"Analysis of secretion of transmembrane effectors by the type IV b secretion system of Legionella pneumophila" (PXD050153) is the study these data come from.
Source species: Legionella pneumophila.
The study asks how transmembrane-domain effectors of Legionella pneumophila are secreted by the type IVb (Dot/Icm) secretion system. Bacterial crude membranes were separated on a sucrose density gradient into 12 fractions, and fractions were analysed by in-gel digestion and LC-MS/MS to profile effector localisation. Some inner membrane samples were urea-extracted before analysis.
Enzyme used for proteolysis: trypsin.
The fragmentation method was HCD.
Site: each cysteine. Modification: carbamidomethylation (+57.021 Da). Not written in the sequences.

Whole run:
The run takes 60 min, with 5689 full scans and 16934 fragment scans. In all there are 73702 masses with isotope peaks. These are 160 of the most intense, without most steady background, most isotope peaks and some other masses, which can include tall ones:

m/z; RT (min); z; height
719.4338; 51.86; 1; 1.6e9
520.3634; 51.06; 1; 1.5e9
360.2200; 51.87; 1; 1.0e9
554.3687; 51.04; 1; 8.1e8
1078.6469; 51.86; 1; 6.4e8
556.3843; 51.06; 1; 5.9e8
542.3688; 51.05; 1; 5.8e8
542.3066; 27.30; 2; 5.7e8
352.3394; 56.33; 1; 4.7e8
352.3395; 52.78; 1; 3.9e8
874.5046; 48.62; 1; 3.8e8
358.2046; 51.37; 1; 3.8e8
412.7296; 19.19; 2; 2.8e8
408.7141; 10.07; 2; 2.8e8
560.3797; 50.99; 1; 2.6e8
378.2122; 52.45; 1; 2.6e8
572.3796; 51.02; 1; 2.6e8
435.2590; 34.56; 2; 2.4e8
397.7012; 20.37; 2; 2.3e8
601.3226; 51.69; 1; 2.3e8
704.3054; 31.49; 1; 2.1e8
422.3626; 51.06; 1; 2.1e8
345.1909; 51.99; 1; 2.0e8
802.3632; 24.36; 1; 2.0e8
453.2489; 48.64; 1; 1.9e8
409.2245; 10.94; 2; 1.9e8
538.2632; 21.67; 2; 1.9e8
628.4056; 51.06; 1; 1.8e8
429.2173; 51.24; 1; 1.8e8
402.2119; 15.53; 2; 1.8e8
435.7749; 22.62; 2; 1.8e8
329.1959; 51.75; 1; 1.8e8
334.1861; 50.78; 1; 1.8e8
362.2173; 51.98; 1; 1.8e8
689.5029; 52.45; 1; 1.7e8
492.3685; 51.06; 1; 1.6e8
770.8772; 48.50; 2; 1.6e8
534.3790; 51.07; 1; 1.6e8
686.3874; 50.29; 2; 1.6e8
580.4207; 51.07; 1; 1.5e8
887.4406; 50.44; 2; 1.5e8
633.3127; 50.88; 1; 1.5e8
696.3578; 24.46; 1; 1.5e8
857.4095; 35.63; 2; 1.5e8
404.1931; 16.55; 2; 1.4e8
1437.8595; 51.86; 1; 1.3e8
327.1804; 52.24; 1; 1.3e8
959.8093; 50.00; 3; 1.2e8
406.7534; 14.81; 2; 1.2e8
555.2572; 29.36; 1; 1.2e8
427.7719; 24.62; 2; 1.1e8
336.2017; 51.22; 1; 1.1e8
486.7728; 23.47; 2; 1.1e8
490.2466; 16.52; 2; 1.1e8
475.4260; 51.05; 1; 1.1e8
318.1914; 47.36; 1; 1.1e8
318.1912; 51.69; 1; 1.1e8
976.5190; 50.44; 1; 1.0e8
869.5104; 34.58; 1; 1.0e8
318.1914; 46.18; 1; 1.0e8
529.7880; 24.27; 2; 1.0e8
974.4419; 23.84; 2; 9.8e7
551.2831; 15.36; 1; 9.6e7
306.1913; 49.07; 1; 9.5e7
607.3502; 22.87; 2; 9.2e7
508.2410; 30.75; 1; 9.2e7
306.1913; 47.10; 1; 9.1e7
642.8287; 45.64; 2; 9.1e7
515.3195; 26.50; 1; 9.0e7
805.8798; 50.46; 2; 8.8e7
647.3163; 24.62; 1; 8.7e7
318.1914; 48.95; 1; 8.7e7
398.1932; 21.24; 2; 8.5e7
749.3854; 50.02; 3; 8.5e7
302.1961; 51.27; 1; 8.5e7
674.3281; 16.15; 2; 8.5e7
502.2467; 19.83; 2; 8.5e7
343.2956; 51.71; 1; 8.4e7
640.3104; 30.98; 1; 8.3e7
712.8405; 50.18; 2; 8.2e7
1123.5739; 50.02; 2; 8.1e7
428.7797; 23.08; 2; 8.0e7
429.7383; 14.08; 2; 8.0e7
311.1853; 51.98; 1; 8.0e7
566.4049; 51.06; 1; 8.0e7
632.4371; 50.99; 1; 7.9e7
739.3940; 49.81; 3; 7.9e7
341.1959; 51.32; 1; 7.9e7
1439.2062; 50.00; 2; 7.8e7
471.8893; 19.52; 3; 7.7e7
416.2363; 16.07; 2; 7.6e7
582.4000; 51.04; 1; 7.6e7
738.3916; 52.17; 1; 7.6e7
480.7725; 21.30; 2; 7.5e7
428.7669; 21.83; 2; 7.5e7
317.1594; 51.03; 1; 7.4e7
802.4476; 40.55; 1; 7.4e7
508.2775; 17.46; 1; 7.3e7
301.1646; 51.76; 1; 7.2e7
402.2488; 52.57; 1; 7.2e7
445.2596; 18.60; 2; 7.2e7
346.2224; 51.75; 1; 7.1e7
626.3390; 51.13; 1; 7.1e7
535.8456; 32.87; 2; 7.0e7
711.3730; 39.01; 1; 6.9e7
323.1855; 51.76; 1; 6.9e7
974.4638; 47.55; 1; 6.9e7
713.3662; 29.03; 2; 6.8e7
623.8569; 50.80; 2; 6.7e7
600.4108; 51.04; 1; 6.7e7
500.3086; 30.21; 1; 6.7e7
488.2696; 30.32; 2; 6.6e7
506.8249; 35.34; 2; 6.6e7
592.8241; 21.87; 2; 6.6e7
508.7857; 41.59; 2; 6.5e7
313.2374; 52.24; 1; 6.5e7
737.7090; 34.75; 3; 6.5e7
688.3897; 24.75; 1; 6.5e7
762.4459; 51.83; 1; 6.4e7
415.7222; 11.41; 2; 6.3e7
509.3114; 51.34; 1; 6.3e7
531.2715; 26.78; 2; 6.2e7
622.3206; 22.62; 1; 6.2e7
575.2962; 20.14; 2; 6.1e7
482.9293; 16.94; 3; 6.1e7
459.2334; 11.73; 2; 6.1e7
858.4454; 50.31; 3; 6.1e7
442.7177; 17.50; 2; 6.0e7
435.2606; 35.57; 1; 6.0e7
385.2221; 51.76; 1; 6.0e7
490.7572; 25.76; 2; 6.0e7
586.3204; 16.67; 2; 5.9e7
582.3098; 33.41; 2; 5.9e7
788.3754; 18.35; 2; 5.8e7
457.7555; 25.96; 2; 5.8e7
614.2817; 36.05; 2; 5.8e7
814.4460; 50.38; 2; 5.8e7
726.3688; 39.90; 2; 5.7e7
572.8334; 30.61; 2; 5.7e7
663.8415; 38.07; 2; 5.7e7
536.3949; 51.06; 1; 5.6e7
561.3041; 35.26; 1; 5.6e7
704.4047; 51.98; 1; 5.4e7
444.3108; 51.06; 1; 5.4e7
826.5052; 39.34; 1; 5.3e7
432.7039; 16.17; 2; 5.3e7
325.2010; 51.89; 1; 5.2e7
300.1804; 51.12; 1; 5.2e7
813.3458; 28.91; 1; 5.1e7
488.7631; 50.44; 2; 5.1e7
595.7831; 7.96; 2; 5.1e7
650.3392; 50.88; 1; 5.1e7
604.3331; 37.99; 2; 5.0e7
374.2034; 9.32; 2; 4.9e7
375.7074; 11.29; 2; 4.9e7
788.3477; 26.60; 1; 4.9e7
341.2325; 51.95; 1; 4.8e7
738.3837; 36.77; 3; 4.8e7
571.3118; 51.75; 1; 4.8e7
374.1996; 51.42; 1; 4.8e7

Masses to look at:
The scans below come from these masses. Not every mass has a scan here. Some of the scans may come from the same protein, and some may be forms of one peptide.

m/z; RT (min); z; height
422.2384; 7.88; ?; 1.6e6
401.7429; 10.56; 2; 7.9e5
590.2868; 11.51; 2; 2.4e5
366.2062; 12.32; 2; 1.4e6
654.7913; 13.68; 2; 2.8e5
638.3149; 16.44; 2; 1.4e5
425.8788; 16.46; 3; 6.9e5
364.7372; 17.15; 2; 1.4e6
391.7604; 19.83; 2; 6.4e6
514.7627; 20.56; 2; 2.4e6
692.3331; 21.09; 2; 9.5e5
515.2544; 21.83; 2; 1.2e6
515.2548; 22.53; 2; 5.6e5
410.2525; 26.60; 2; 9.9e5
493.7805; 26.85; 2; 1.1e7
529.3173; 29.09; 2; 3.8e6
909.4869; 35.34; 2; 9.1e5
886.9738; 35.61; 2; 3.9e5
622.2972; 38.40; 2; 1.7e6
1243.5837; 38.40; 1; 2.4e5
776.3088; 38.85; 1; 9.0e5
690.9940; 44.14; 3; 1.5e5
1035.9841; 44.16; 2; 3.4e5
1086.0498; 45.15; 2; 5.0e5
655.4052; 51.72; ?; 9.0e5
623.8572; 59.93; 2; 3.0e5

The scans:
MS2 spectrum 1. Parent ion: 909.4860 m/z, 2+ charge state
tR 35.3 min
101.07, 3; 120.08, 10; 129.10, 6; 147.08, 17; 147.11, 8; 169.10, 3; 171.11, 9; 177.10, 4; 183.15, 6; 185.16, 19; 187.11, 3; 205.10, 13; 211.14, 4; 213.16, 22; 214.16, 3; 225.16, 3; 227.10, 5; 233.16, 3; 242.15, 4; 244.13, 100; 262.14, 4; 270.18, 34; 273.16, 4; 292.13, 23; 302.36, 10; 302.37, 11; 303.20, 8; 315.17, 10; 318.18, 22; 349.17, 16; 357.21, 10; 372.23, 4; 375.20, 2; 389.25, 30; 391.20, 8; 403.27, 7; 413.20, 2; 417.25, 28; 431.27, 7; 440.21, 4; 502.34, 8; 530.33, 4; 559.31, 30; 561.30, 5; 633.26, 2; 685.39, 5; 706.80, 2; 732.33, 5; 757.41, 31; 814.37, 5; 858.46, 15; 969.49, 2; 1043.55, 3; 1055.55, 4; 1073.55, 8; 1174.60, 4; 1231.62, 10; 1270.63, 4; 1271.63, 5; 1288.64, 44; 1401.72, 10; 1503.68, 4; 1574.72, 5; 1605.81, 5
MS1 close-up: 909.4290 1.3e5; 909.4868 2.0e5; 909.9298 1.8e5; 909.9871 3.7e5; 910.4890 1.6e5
ID: VLGFIGGTSQTPTPISDK
P(correct): 0.99
Source protein: Transcription termination/antitermination protein NusG (nusG, A0A2S6F5I9)
Marked peaks:
244.13: y2-H2O
1288.64: y13
270.18: b3
757.41: y7
559.31: y5
389.25: a4
417.25: b4
318.18: internal LGF
213.16: b2
185.16: a2
349.17: y3
858.46: y8
205.10: internal GF
120.08: imm F
1401.72: y14
1231.62: y12
171.11: internal LG
1073.55: y10
502.34: a5
147.11: y1
431.27: internal LGFI
129.10: y1-H2O
183.15: internal PI-CO
1271.63: y13-H2O isotope
1605.81: y16
530.33: b5
211.14: internal PI
1270.63: y13-H2O
1174.60: y11
262.14: y2
177.10: internal GF-CO
101.07: imm Q
1043.55: b11-H2O
969.49: y9-NH3
375.20: internal GFIG
413.20: internal PISD

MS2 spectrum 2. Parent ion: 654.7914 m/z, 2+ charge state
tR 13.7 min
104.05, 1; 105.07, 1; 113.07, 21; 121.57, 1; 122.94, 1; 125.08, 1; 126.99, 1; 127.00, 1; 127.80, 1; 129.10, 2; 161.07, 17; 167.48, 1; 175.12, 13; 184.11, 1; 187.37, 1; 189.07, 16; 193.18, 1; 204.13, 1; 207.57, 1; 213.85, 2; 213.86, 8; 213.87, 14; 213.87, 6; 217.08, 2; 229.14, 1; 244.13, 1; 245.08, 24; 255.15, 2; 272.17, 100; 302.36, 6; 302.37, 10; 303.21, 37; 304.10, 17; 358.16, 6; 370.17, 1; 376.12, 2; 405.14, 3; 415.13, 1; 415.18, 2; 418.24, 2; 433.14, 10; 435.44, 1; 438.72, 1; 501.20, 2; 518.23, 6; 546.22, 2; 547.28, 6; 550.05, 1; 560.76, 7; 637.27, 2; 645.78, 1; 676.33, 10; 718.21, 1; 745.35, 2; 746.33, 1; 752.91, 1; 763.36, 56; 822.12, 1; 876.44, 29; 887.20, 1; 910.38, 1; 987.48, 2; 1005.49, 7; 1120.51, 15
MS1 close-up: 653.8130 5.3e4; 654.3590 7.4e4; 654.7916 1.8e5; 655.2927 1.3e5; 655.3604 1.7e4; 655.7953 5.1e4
ID: not identified

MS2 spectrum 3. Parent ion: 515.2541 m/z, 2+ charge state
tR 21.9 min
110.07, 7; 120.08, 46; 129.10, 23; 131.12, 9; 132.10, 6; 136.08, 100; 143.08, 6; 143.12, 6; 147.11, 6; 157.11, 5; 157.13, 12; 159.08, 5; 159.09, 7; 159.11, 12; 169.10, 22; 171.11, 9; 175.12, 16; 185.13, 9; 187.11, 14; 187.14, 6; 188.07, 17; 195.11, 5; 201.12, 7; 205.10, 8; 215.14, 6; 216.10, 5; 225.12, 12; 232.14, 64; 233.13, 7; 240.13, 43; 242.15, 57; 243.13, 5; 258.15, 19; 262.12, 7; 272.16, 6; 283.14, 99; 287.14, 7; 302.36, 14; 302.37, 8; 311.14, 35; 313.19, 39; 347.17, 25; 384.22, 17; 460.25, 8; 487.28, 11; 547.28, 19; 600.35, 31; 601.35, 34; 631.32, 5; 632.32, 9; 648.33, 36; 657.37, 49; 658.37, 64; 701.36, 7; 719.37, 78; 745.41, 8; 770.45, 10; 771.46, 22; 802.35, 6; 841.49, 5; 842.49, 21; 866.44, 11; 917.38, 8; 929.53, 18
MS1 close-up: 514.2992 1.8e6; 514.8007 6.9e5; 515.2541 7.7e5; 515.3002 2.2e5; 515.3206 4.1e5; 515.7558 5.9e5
ID: YFATSIN[Deamidated]GR
P(correct): 0.99
Source protein: IcmL protein (icmL, Q6QFU5)
Marked peaks:
136.08: imm Y
283.14: a2
719.37: y7
232.14: y2
120.08: imm F
648.33: y6
311.14: b2
347.17: y3
547.28: y5
175.12: y1
866.44: y8
460.25: y4
701.36: y7-H2O
201.12: internal SI
157.11: y1-H2O

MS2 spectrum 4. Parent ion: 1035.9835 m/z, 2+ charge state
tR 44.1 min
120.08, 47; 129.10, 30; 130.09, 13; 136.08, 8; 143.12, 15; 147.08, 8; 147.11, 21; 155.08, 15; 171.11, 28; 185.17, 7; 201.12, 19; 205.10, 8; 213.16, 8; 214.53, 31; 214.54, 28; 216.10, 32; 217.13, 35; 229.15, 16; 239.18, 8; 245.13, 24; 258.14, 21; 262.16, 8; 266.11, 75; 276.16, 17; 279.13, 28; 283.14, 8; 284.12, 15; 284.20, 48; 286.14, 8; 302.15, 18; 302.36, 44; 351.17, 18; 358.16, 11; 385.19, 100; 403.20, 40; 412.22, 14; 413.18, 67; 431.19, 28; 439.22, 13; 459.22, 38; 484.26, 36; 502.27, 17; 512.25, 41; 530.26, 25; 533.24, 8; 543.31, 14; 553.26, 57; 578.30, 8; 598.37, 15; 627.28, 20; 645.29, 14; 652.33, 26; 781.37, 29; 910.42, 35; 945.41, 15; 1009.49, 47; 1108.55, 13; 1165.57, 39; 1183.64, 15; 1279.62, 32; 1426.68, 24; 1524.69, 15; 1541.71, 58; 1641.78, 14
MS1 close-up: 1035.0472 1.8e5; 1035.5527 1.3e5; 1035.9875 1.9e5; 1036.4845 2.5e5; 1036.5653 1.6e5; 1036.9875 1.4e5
ID: EGPFVDFNGVVEEVNYEK
P(correct): 0.99
Source protein: Transcription termination/antitermination protein NusG (nusG, A0A2S6F5I9)
Marked peaks:
266.11: b3-H2O
413.18: b4-H2O
1541.71: y13
553.26: y4
120.08: imm F
1009.49: y8
512.25: b5-H2O
403.20: a4
1165.57: y10
459.22: internal PFVD
910.42: y7
217.13: internal PF-CO
1279.62: y11
129.10: y1-H2O
781.37: y6
431.19: b4
652.33: y5
530.26: b5
245.13: internal PF
1426.68: y12
147.11: y1
258.14: y2-H2O
627.28: b6-H2O
302.15: internal GPF
276.16: y2
502.27: a5
155.08: internal GP
284.12: b3
1524.69: y13-NH3
945.41: b9-H2O
645.29: b6
439.22: y3
130.09: y1-NH3
1108.55: y9
358.16: internal VEE
136.08: imm Y

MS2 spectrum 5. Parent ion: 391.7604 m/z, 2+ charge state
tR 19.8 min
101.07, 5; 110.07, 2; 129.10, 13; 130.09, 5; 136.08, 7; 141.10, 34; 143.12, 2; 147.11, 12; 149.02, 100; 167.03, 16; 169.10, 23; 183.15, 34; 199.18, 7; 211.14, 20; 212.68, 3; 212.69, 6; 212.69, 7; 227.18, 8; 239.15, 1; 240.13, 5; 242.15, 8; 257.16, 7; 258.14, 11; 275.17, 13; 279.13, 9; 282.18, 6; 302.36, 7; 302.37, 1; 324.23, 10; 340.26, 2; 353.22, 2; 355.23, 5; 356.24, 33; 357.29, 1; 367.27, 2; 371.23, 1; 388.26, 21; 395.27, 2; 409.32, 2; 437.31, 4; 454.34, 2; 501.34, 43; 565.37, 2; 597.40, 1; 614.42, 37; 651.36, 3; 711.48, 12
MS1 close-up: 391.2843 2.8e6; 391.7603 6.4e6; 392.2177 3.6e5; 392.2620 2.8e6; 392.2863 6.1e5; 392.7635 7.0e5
ID: APIILQK
P(correct): 0.99
Source protein: IcmL protein (icmL, Q6QFU5)
Marked peaks:
501.34: y4
614.42: y5
141.10: a2
183.15: internal PI-CO
356.24: y6++
169.10: b2
388.26: y3
211.14: internal PI
275.17: y2
129.10: y1-H2O
711.48: y6
147.11: y1
258.14: y2-NH3
324.23: internal PII
242.15: internal LQ
227.18: internal II
257.16: y2-H2O
199.18: internal II-CO
282.18: b3
355.23: internal ILQ
130.09: y1-NH3
101.07: imm Q
437.31: internal PIIL
395.27: b4
340.26: internal IIL
565.37: internal PIILQ
367.27: a4
597.40: y5-NH3
371.23: y3-NH3

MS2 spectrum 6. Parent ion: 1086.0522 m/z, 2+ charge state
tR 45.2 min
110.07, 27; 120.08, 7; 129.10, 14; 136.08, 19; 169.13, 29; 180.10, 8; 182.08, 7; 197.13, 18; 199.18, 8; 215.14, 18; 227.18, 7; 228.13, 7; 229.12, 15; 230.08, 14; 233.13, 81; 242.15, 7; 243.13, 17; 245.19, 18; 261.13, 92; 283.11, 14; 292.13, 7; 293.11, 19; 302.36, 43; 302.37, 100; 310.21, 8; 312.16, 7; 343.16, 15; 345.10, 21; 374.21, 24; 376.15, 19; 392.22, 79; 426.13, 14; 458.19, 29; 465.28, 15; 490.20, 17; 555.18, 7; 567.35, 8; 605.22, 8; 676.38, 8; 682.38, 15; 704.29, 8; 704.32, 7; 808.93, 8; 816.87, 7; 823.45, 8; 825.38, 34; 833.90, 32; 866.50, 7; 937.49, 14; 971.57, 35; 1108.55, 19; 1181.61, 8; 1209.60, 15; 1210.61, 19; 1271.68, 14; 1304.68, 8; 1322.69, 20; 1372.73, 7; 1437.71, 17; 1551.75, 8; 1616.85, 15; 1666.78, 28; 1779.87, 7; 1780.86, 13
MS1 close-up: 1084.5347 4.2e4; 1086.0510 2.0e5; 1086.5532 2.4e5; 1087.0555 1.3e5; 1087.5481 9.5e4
ID: IITHPNFNGNTLDNDIM[Oxidation]LI
P(correct): 0.90
Source protein: Trypsin (P00761, Sus scrofa), a common contaminant
Marked peaks:
392.22: y3
825.38: b15-NH3++
833.90: b15++
458.19: internal LDND
1666.78: b15
110.07: imm H
374.21: y3-H2O
345.10: internal DND
1322.69: b12
1108.55: b10
1210.61: b11 isotope
376.15: internal DIM[Oxidation]
245.19: y2
490.20: internal NDIM[Oxidation]
1437.71: b13
1209.60: b11
343.16: internal LDN
465.28: b4
937.49: b8
1780.86: b16 isotope
1551.75: b14
676.38: b6
310.21: b3-H2O
823.45: b7
1181.61: a11
199.18: a2
1304.68: b12-H2O
1779.87: b16
227.18: b2
120.08: imm F

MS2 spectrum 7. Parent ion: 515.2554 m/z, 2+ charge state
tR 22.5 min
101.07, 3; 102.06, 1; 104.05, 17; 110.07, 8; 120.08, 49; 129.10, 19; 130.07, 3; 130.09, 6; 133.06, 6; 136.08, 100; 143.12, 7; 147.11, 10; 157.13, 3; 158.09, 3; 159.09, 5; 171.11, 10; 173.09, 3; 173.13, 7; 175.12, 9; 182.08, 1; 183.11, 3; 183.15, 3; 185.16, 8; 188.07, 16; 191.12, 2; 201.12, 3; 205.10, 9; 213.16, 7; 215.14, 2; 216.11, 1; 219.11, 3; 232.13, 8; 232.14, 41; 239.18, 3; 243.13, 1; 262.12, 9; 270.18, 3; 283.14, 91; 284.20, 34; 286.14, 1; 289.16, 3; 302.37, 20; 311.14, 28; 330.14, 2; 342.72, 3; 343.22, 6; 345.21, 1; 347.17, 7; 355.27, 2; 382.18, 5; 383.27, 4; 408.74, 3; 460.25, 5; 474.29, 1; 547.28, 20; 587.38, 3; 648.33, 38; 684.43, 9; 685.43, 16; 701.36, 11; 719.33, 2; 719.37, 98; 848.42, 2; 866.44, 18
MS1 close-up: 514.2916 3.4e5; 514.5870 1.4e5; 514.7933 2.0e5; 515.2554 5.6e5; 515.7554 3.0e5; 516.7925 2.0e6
Same precursor as scan 3. Shared peaks include scan 3's y1, y2, y3, y4, y5, y6, y7 and y8.
ID: YFATSIN[Deamidated]GR
P(correct): 0.99
Source protein: IcmL protein (icmL, Q6QFU5)
Marked peaks:
136.08: imm Y
719.37: y7
283.14: a2
120.08: imm F
232.14: y2
648.33: y6
311.14: b2
547.28: y5
866.44: y8
701.36: y7-H2O
175.12: y1
347.17: y3
173.13: internal SI-CO
382.18: b3
460.25: y4
219.11: internal FA
173.09: internal AT
158.09: y1-NH3
183.11: internal SI-H2O
201.12: internal SI
191.12: internal FA-CO
330.14: y3-NH3
848.42: y8-H2O
286.14: internal IN[Deamidated]G

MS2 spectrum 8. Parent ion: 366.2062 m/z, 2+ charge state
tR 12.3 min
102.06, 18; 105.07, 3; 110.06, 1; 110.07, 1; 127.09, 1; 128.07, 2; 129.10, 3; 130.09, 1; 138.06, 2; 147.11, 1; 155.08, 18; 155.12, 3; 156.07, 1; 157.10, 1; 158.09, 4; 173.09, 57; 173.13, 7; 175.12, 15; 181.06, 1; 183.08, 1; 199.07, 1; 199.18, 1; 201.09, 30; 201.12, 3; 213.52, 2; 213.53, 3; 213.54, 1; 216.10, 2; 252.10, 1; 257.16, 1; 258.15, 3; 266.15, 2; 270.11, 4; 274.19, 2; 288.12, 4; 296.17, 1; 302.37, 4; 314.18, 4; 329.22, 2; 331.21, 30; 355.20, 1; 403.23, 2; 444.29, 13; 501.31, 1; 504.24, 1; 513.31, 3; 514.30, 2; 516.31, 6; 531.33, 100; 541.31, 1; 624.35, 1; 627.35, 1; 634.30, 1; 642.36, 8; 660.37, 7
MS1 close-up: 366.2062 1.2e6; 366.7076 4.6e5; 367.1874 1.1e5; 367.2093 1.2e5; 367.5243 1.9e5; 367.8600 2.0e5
ID: AESLGVR
P(correct): 0.99
Source protein: Efflux pump membrane transporter (JBJ86_00030, A0AAN5PCV6)
Marked peaks:
531.33: y5
173.09: a2
331.21: y3
201.09: b2
102.06: imm E
175.12: y1
444.29: y4
642.36: y6-H2O
660.37: y6
173.13: internal SL-CO
314.18: y3-NH3
270.11: b3-H2O
288.12: b3
158.09: y1-NH3
129.10: internal GV-CO
513.31: y5-H2O
201.12: internal SL
258.15: internal SLG
514.30: y5-NH3
274.19: y2
157.10: internal GV
183.08: b2-H2O
257.16: y2-NH3

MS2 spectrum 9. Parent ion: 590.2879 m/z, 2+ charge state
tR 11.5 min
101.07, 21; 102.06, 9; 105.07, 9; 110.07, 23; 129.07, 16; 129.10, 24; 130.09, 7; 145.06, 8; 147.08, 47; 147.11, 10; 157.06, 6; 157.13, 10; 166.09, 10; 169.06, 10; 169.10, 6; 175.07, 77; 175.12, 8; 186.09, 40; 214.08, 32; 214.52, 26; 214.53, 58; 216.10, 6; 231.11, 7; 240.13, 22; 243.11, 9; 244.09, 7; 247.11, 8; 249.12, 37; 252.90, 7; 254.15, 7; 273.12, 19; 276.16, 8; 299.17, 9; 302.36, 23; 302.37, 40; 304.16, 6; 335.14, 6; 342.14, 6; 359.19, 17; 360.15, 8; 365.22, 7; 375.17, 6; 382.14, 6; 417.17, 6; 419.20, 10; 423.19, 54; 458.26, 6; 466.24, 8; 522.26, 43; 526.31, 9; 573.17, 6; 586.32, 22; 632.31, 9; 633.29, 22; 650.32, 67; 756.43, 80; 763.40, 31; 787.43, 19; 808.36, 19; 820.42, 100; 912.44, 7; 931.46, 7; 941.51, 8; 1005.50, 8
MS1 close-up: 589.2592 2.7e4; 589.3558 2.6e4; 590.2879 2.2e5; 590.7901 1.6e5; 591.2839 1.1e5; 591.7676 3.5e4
ID: SSGQGIQVM[Oxidation]EK
P(correct): 0.99
Source protein: Efflux pump membrane transporter (JBJ86_00030, A0AAN5PCV6)
Marked peaks:
820.42: y7
756.43: y7-CH4SO
175.07: b2
650.32: y5
423.19: y3
147.08: a2
522.26: y4
186.09: internal GQ
214.08: b3-H2O
763.40: y6
129.10: y1-H2O
633.29: y5-NH3
586.32: y5-CH4SO
101.07: imm Q
273.12: internal SGQ
359.19: y3-CH4SO
147.11: y1
243.11: internal GQG
632.31: y5-H2O
299.17: internal QGI
102.06: imm E
941.51: y9-CH4SO
247.11: internal VM[Oxidation]
145.06: internal SG
1005.50: y9
360.15: b4
276.16: y2
130.09: y1-NH3
931.46: y8-NH3
157.06: b2-H2O
417.17: b5
458.26: y4-CH4SO
342.14: b4-H2O
375.17: internal QVM[Oxidation]

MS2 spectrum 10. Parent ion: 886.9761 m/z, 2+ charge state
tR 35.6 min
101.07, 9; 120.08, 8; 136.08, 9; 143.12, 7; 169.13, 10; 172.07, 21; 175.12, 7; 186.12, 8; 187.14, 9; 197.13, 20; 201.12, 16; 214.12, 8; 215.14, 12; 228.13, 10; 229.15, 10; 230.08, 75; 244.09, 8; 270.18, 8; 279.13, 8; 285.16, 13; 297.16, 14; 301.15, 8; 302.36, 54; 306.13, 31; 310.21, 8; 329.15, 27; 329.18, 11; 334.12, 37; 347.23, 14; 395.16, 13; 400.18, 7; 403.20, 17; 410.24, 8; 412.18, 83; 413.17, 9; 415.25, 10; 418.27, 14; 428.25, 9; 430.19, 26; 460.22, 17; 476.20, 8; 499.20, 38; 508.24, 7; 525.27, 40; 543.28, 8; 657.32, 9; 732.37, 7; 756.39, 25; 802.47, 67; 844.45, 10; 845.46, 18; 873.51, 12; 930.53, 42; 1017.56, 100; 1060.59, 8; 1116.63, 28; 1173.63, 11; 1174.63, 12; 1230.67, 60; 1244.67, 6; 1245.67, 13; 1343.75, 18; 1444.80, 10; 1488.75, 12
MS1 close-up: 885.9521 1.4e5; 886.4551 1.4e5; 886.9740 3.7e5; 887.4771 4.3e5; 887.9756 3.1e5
ID: DNVTINVSGAPSSLASLK
P(correct): 0.99
Source protein: chitinase (JBJ86_13710, A0AAN5PK09)
Marked peaks:
1017.56: y11
412.18: b4-H2O
230.08: b2
802.47: y8
1230.67: y13
930.53: y10
525.27: b5-H2O
1116.63: y12
329.15: b3
430.19: b4
756.39: b7
197.13: internal TI-H2O
1343.75: y14
201.12: internal VT
418.27: y4
347.23: y3
873.51: y9
215.14: internal TI
329.18: internal TIN
228.13: internal IN
1444.80: y15
428.25: y9-H2O++
413.17: b4-NH3
657.32: b6
187.14: internal TI-CO
543.28: b5
214.12: internal NV
186.12: internal NV-CO
301.15: a3

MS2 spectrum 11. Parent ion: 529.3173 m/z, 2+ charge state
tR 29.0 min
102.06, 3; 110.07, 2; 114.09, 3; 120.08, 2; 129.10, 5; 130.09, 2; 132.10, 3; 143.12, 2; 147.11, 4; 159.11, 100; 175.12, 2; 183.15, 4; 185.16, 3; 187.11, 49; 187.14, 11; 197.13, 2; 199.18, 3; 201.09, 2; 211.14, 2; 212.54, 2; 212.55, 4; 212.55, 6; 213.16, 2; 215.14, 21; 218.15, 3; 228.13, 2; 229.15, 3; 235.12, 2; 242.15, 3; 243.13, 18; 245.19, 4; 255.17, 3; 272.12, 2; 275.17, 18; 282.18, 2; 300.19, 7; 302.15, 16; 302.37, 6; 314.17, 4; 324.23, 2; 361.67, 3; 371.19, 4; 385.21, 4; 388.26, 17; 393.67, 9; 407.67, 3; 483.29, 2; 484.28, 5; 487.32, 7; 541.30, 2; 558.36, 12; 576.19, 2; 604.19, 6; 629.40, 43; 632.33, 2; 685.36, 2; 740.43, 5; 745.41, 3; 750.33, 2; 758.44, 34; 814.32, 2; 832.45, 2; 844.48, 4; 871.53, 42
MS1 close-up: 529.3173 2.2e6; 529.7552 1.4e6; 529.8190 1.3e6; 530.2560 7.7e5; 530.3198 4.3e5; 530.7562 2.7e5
ID: SVLEAAVIGAK
P(correct): 0.65
Lower-ranked matches: SVIEAAVIGAK (0.35)
Source protein: Efflux pump membrane transporter (JBJ86_00030, A0AAN5PCV6)
Marked peaks for the leading candidate:
159.11: a2
187.11: b2
629.40: y7
871.53: y9
758.44: y8
215.14: internal LE-CO
243.13: internal LE
275.17: y3
388.26: y4
558.36: y6
487.32: y5
300.19: b3
129.10: y1-H2O
740.43: y8-H2O
371.19: internal EAAV
147.11: y1
385.21: internal LEAA
314.17: internal LEA
185.16: internal VL-CO
242.15: internal AAV
218.15: y2
102.06: imm E
213.16: internal VL
201.09: internal EA
272.12: internal EAA
130.09: y1-NH3
282.18: b3-H2O

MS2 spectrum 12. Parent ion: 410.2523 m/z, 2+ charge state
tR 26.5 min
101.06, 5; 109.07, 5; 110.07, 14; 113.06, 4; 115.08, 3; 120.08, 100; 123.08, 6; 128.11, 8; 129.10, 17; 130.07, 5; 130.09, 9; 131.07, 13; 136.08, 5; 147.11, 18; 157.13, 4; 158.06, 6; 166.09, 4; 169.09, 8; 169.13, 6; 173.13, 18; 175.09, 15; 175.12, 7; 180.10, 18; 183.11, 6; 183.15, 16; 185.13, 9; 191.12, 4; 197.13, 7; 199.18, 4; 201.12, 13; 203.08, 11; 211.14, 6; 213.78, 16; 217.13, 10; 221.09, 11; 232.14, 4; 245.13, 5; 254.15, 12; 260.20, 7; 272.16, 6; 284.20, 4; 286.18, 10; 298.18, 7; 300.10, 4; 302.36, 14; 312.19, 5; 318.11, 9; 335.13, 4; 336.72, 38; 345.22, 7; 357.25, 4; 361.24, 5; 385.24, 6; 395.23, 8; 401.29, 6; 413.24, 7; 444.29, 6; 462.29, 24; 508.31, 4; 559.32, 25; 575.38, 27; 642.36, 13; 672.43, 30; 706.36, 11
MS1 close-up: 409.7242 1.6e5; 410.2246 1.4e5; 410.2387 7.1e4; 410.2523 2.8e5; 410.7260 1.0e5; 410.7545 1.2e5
ID: FPITTIK
P(correct): 0.99
Source protein: Cell division protein FtsQ (ftsQ, A0A2S6EV54)
Marked peaks:
120.08: imm F
336.72: y6++
672.43: y6
575.38: y5
462.29: y4
147.11: y1
129.10: y1-H2O
217.13: a2
130.09: y1-NH3
260.20: y2
413.24: internal PITT
361.24: y3
312.19: internal PIT
245.13: b2

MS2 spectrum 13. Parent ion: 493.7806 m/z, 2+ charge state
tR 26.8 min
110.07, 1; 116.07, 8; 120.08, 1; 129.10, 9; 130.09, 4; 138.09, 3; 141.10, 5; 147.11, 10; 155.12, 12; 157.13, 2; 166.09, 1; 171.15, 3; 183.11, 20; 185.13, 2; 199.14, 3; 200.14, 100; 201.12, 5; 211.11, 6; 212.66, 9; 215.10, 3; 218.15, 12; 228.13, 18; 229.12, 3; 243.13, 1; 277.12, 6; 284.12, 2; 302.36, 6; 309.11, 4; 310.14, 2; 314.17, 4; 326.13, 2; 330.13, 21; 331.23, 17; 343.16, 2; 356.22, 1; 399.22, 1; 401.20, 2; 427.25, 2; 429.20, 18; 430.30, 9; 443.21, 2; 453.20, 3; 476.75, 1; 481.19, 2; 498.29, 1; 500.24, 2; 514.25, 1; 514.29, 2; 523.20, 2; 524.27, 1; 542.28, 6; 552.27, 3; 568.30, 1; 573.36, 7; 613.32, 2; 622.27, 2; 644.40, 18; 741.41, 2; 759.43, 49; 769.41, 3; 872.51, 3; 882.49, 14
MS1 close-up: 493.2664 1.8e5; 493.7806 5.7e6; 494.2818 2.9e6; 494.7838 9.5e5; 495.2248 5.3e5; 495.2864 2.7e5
ID: NLDDLIVGK
P(correct): 0.65
Source protein: Anhydro-N-acetylmuramic acid kinase (anmK, A0A2S6EZA2), if the peptide is right
Marked peaks:
200.14: a2
759.43: y7
644.40: y6
228.13: b2
147.11: y1
129.10: y1-H2O
211.11: b2-NH3
201.12: internal LD-CO
130.09: y1-NH3
229.12: internal LD
872.51: y8
343.16: b3
741.41: y7-H2O
326.13: b3-NH3

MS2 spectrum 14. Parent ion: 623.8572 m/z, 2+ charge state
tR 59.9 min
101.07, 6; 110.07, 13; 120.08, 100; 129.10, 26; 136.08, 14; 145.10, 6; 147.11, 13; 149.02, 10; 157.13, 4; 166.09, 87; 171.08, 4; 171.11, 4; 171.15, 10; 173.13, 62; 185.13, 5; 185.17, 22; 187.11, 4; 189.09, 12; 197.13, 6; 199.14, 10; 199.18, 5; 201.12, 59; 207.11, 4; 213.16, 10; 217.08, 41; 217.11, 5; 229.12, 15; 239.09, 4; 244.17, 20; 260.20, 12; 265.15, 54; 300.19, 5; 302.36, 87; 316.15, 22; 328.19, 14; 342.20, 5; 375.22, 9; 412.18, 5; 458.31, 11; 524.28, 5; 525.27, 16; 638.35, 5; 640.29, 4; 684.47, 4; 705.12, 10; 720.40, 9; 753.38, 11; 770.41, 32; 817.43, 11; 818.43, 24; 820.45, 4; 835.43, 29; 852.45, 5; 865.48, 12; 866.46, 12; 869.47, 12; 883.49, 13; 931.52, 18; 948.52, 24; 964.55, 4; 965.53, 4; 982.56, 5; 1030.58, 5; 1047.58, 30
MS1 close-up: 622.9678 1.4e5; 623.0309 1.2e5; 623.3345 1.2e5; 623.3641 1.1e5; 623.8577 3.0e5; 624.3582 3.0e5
ID: no reliable match

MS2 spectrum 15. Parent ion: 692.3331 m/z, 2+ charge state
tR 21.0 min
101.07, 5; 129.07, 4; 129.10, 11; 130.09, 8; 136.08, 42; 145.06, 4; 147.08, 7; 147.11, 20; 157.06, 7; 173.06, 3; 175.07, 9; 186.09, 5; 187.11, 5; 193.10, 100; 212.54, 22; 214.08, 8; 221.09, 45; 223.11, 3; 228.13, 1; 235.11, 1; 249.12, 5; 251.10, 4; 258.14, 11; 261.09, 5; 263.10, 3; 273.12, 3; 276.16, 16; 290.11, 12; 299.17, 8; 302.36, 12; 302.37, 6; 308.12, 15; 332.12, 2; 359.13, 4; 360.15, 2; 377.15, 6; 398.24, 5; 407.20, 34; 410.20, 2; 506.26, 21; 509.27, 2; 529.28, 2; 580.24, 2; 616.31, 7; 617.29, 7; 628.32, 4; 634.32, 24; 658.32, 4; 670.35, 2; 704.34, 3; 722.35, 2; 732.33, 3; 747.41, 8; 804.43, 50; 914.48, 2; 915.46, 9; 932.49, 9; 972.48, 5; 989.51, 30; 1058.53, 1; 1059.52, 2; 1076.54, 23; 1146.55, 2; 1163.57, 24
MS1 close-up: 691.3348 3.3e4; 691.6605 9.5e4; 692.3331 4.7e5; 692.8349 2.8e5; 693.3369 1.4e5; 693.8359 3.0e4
ID: GYSSGQGIQVMEK
P(correct): 0.99
Source protein: Efflux pump membrane transporter (JBJ86_00030, A0AAN5PCV6)
Marked peaks:
193.10: a2
804.43: y7
221.09: b2
136.08: imm Y
407.20: y3
989.51: y9
634.32: y5
1163.57: y11
1076.54: y10
506.26: y4
147.11: y1
276.16: y2
308.12: b3
290.11: b3-H2O
258.14: y2-H2O
129.10: y1-H2O
932.49: y8
175.07: internal SS
915.46: y8-NH3
747.41: y6
299.17: internal QGI
130.09: y1-NH3
157.06: internal SS-H2O
617.29: y5-NH3
616.31: y5-H2O
147.08: internal SS-CO
377.15: b4-H2O
972.48: y9-NH3
186.09: internal GQ
101.07: imm Q
398.24: internal GIQV
261.09: internal ME
251.10: internal YS
145.06: internal SG
732.33: b8-H2O
273.12: internal SGQ
223.11: internal YS-CO
360.15: internal SSGQ
1059.52: y10-NH3
1146.55: y11-NH3
914.48: y8-H2O
580.24: b6
228.13: internal QV
1058.53: y10-H2O

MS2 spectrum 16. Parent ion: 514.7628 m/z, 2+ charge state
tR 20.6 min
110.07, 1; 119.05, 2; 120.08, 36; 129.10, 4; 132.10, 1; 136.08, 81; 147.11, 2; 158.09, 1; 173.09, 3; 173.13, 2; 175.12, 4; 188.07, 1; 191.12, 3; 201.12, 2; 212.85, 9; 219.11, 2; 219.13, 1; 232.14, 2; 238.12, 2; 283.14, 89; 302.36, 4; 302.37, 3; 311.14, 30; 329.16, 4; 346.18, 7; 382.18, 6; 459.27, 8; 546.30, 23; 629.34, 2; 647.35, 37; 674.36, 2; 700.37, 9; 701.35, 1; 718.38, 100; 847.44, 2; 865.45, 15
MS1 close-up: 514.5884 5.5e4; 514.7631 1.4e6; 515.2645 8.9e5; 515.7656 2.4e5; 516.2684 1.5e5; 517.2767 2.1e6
Relative to scan 3, this peptide measures about 0.98 Da lighter. The peaks in common include that scan's b2, y1 and y2. Moved by the same mass: scan 3's y3 to 346.18, y4 to 459.27, y5 to 546.30, y6 to 647.35, y7 to 718.38.
ID: YFATSINGR
P(correct): 0.99
Source protein: IcmL protein (icmL, Q6QFU5)
Marked peaks:
718.38: y7
283.14: a2
136.08: imm Y
647.35: y6
120.08: imm F
311.14: b2
546.30: y5
865.45: y8
700.37: y7-H2O
459.27: y4
346.18: y3
382.18: b3
175.12: y1
329.16: y3-NH3
191.12: internal FA-CO
173.09: internal AT
219.11: internal FA
629.34: y6-H2O
173.13: internal SI-CO
847.44: y8-H2O
232.14: y2
201.12: internal SI
158.09: y1-NH3
701.35: y7-NH3

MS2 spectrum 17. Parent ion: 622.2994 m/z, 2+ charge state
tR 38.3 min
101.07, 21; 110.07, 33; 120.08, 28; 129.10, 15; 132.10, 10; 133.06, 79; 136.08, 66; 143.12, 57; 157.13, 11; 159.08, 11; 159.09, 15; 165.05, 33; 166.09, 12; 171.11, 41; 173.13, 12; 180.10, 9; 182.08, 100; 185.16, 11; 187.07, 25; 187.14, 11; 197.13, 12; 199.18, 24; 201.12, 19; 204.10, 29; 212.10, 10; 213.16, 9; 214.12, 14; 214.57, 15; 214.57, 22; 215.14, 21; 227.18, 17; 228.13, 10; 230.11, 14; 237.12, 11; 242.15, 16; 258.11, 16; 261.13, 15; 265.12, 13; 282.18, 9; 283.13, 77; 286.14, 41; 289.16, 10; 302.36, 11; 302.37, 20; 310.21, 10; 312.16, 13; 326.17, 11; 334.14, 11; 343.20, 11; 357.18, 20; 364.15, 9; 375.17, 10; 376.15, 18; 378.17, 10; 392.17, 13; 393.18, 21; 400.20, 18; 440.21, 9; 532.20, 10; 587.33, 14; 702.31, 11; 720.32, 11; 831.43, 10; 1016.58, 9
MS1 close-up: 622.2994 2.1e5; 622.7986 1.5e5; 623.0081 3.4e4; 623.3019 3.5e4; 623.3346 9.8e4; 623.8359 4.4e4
ID: VADAFDTLQTY
P(correct): 0.99
Source protein: Efflux pump membrane transporter (JBJ86_00030, A0AAN5PCV6)
Marked peaks:
182.08: y1
283.13: y2
136.08: imm Y
143.12: a2
171.11: b2
286.14: b3
120.08: imm F
393.18: y3-H2O
101.07: imm Q
357.18: b4
258.11: internal ADA
265.12: y2-H2O
334.14: internal DAF
720.32: b7
702.31: b7-H2O
343.20: internal TLQ
364.15: internal FDT

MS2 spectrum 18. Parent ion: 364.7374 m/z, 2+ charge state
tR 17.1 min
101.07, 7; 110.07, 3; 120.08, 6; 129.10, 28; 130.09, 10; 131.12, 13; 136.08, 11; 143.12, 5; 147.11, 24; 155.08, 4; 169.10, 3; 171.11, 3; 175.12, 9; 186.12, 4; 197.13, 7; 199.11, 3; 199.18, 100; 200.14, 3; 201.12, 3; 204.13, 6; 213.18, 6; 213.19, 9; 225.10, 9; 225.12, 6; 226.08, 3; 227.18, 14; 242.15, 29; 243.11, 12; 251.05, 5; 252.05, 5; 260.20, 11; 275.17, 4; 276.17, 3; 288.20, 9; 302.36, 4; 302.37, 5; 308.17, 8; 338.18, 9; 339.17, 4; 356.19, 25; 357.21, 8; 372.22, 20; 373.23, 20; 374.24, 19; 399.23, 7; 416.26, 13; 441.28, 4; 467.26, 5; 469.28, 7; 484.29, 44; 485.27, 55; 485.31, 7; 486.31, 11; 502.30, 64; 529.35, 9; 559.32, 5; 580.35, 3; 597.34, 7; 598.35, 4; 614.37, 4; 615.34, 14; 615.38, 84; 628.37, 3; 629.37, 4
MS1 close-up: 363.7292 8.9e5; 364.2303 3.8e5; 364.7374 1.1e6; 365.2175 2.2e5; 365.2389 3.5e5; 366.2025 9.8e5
ID: LGALNIK
P(correct): 0.90
Source protein: DNA polymerase IV (dinB, Q5X7J1)
Marked peaks:
615.38: y6
242.15: b3
129.10: y1-H2O
356.19: internal GALN
147.11: y1
374.24: y3
260.20: y2
130.09: y1-NH3
357.21: y3-NH3
469.28: b5
143.12: a2
598.35: y6-NH3
441.28: a5
171.11: b2

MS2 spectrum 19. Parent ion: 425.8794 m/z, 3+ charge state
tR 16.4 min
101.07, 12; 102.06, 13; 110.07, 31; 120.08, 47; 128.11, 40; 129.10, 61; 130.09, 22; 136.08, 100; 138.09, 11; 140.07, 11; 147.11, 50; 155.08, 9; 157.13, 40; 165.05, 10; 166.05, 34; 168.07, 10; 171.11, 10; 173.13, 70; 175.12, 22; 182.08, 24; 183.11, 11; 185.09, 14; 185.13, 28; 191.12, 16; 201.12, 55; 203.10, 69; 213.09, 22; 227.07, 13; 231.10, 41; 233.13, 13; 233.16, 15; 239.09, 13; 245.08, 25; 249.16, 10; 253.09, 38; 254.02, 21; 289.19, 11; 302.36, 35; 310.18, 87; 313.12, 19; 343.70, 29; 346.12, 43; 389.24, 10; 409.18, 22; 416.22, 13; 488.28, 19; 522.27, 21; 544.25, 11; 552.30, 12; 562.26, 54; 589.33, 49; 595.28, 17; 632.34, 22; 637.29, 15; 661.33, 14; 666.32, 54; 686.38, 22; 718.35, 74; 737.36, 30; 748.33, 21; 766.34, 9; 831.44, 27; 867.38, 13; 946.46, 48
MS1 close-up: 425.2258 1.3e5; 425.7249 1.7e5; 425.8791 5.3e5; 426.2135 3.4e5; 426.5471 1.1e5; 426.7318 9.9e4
ID: VTEDLGVHDYK
P(correct): 0.99
Source protein: Phosphatidylglycerophosphatase A (pgpA, A0A378K259)
Marked peaks:
136.08: imm Y
310.18: y2
718.35: y6
173.13: a2
129.10: y1-H2O
201.12: b2
562.26: y4
147.11: y1
946.46: y8
346.12: internal TED
110.07: imm H
831.44: y7
130.09: y1-NH3
409.18: internal GVHD
661.33: y5
102.06: imm E
416.22: y7++
183.11: b2-H2O
544.25: y4-H2O

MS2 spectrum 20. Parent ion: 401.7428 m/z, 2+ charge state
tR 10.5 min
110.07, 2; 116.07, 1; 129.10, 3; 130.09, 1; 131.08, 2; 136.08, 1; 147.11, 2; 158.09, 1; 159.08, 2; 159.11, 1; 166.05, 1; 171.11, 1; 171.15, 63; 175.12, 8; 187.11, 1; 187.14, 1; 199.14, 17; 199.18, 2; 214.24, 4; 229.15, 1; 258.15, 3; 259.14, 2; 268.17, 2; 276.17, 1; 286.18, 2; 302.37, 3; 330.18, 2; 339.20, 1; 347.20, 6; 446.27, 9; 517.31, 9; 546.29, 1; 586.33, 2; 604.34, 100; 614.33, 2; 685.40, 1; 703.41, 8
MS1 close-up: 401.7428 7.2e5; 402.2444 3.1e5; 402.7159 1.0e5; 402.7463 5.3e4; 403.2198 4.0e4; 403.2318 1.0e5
ID: VVSAVATR
P(correct): 0.99
Source protein: IcmL protein (icmL, Q6QFU5)
Marked peaks:
604.34: y6
171.15: a2
199.14: b2
446.27: y4
517.31: y5
175.12: y1
703.41: y7
347.20: y3
258.15: internal VSA
159.08: internal SA
330.18: y3-NH3
259.14: y2-NH3
586.33: y6-H2O
131.08: internal SA-CO
286.18: b3
268.17: b3-H2O
276.17: y2
187.11: internal VS
158.09: y1-NH3
339.20: b4-H2O
159.11: internal VS-CO
685.40: y7-H2O
171.11: internal AV

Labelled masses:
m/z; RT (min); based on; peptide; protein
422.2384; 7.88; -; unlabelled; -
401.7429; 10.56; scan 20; VVSAVATR; icmL
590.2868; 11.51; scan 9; SSGQGIQVM[Oxidation]EK; Efflux pump membrane transporter (A0AAN5PCV6)
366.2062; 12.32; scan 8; AESLGVR; Efflux pump membrane transporter (A0AAN5PCV6)
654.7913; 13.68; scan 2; unlabelled; -
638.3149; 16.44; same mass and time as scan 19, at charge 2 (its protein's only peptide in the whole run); VTEDLGVHDYK; pgpA (rests on one peptide)
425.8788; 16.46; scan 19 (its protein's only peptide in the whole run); VTEDLGVHDYK; pgpA (rests on one peptide)
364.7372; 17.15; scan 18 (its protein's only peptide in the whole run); LGALNIK; dinB (rests on one peptide)
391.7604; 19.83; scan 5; APIILQK; icmL
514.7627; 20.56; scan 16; YFATSINGR; icmL
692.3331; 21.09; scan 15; GYSSGQGIQVMEK; Efflux pump membrane transporter (A0AAN5PCV6)
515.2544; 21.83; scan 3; YFATSIN[Deamidated]GR; icmL
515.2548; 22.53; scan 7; YFATSIN[Deamidated]GR; icmL
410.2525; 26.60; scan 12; FPITTIK; ftsQ
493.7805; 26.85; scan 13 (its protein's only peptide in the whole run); NLDDLIVGK (uncertain); anmK, if the peptide is right (rests on one peptide)
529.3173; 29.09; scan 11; SVLEAAVIGAK (I or L uncertain); Efflux pump membrane transporter (A0AAN5PCV6)
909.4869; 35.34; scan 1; VLGFIGGTSQTPTPISDK; nusG
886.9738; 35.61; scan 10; DNVTINVSGAPSSLASLK; chitinase (A0AAN5PK09)
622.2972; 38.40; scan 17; VADAFDTLQTY; Efflux pump membrane transporter (A0AAN5PCV6)
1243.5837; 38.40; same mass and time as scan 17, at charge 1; VADAFDTLQTY; Efflux pump membrane transporter (A0AAN5PCV6)
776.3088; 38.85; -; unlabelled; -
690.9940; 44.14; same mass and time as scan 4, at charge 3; EGPFVDFNGVVEEVNYEK; nusG
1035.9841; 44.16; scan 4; EGPFVDFNGVVEEVNYEK; nusG
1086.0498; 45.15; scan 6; IITHPNFNGNTLDNDIM[Oxidation]LI; Trypsin (P00761) of Sus scrofa, a contaminant
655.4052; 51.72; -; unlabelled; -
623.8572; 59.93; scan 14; unlabelled; -

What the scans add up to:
- Scans 1 and 4: 2 peptides of Transcription termination/antitermination protein NusG (nusG, A0A2S6F5I9). These scans cover residues 92-109 and 141-158 of its 184 residues.
- Scans 3, 5, 7, 16 and 20: 3 peptides of IcmL protein (icmL, Q6QFU5). These scans cover residues 53-61 and 135-149 of its 212 residues.
- Scans 8, 9, 11, 15 and 17: 5 peptides of Efflux pump membrane transporter (JBJ86_00030, A0AAN5PCV6). These scans cover residues 745-762, 843-855 and 969-979 of its 1050 residues.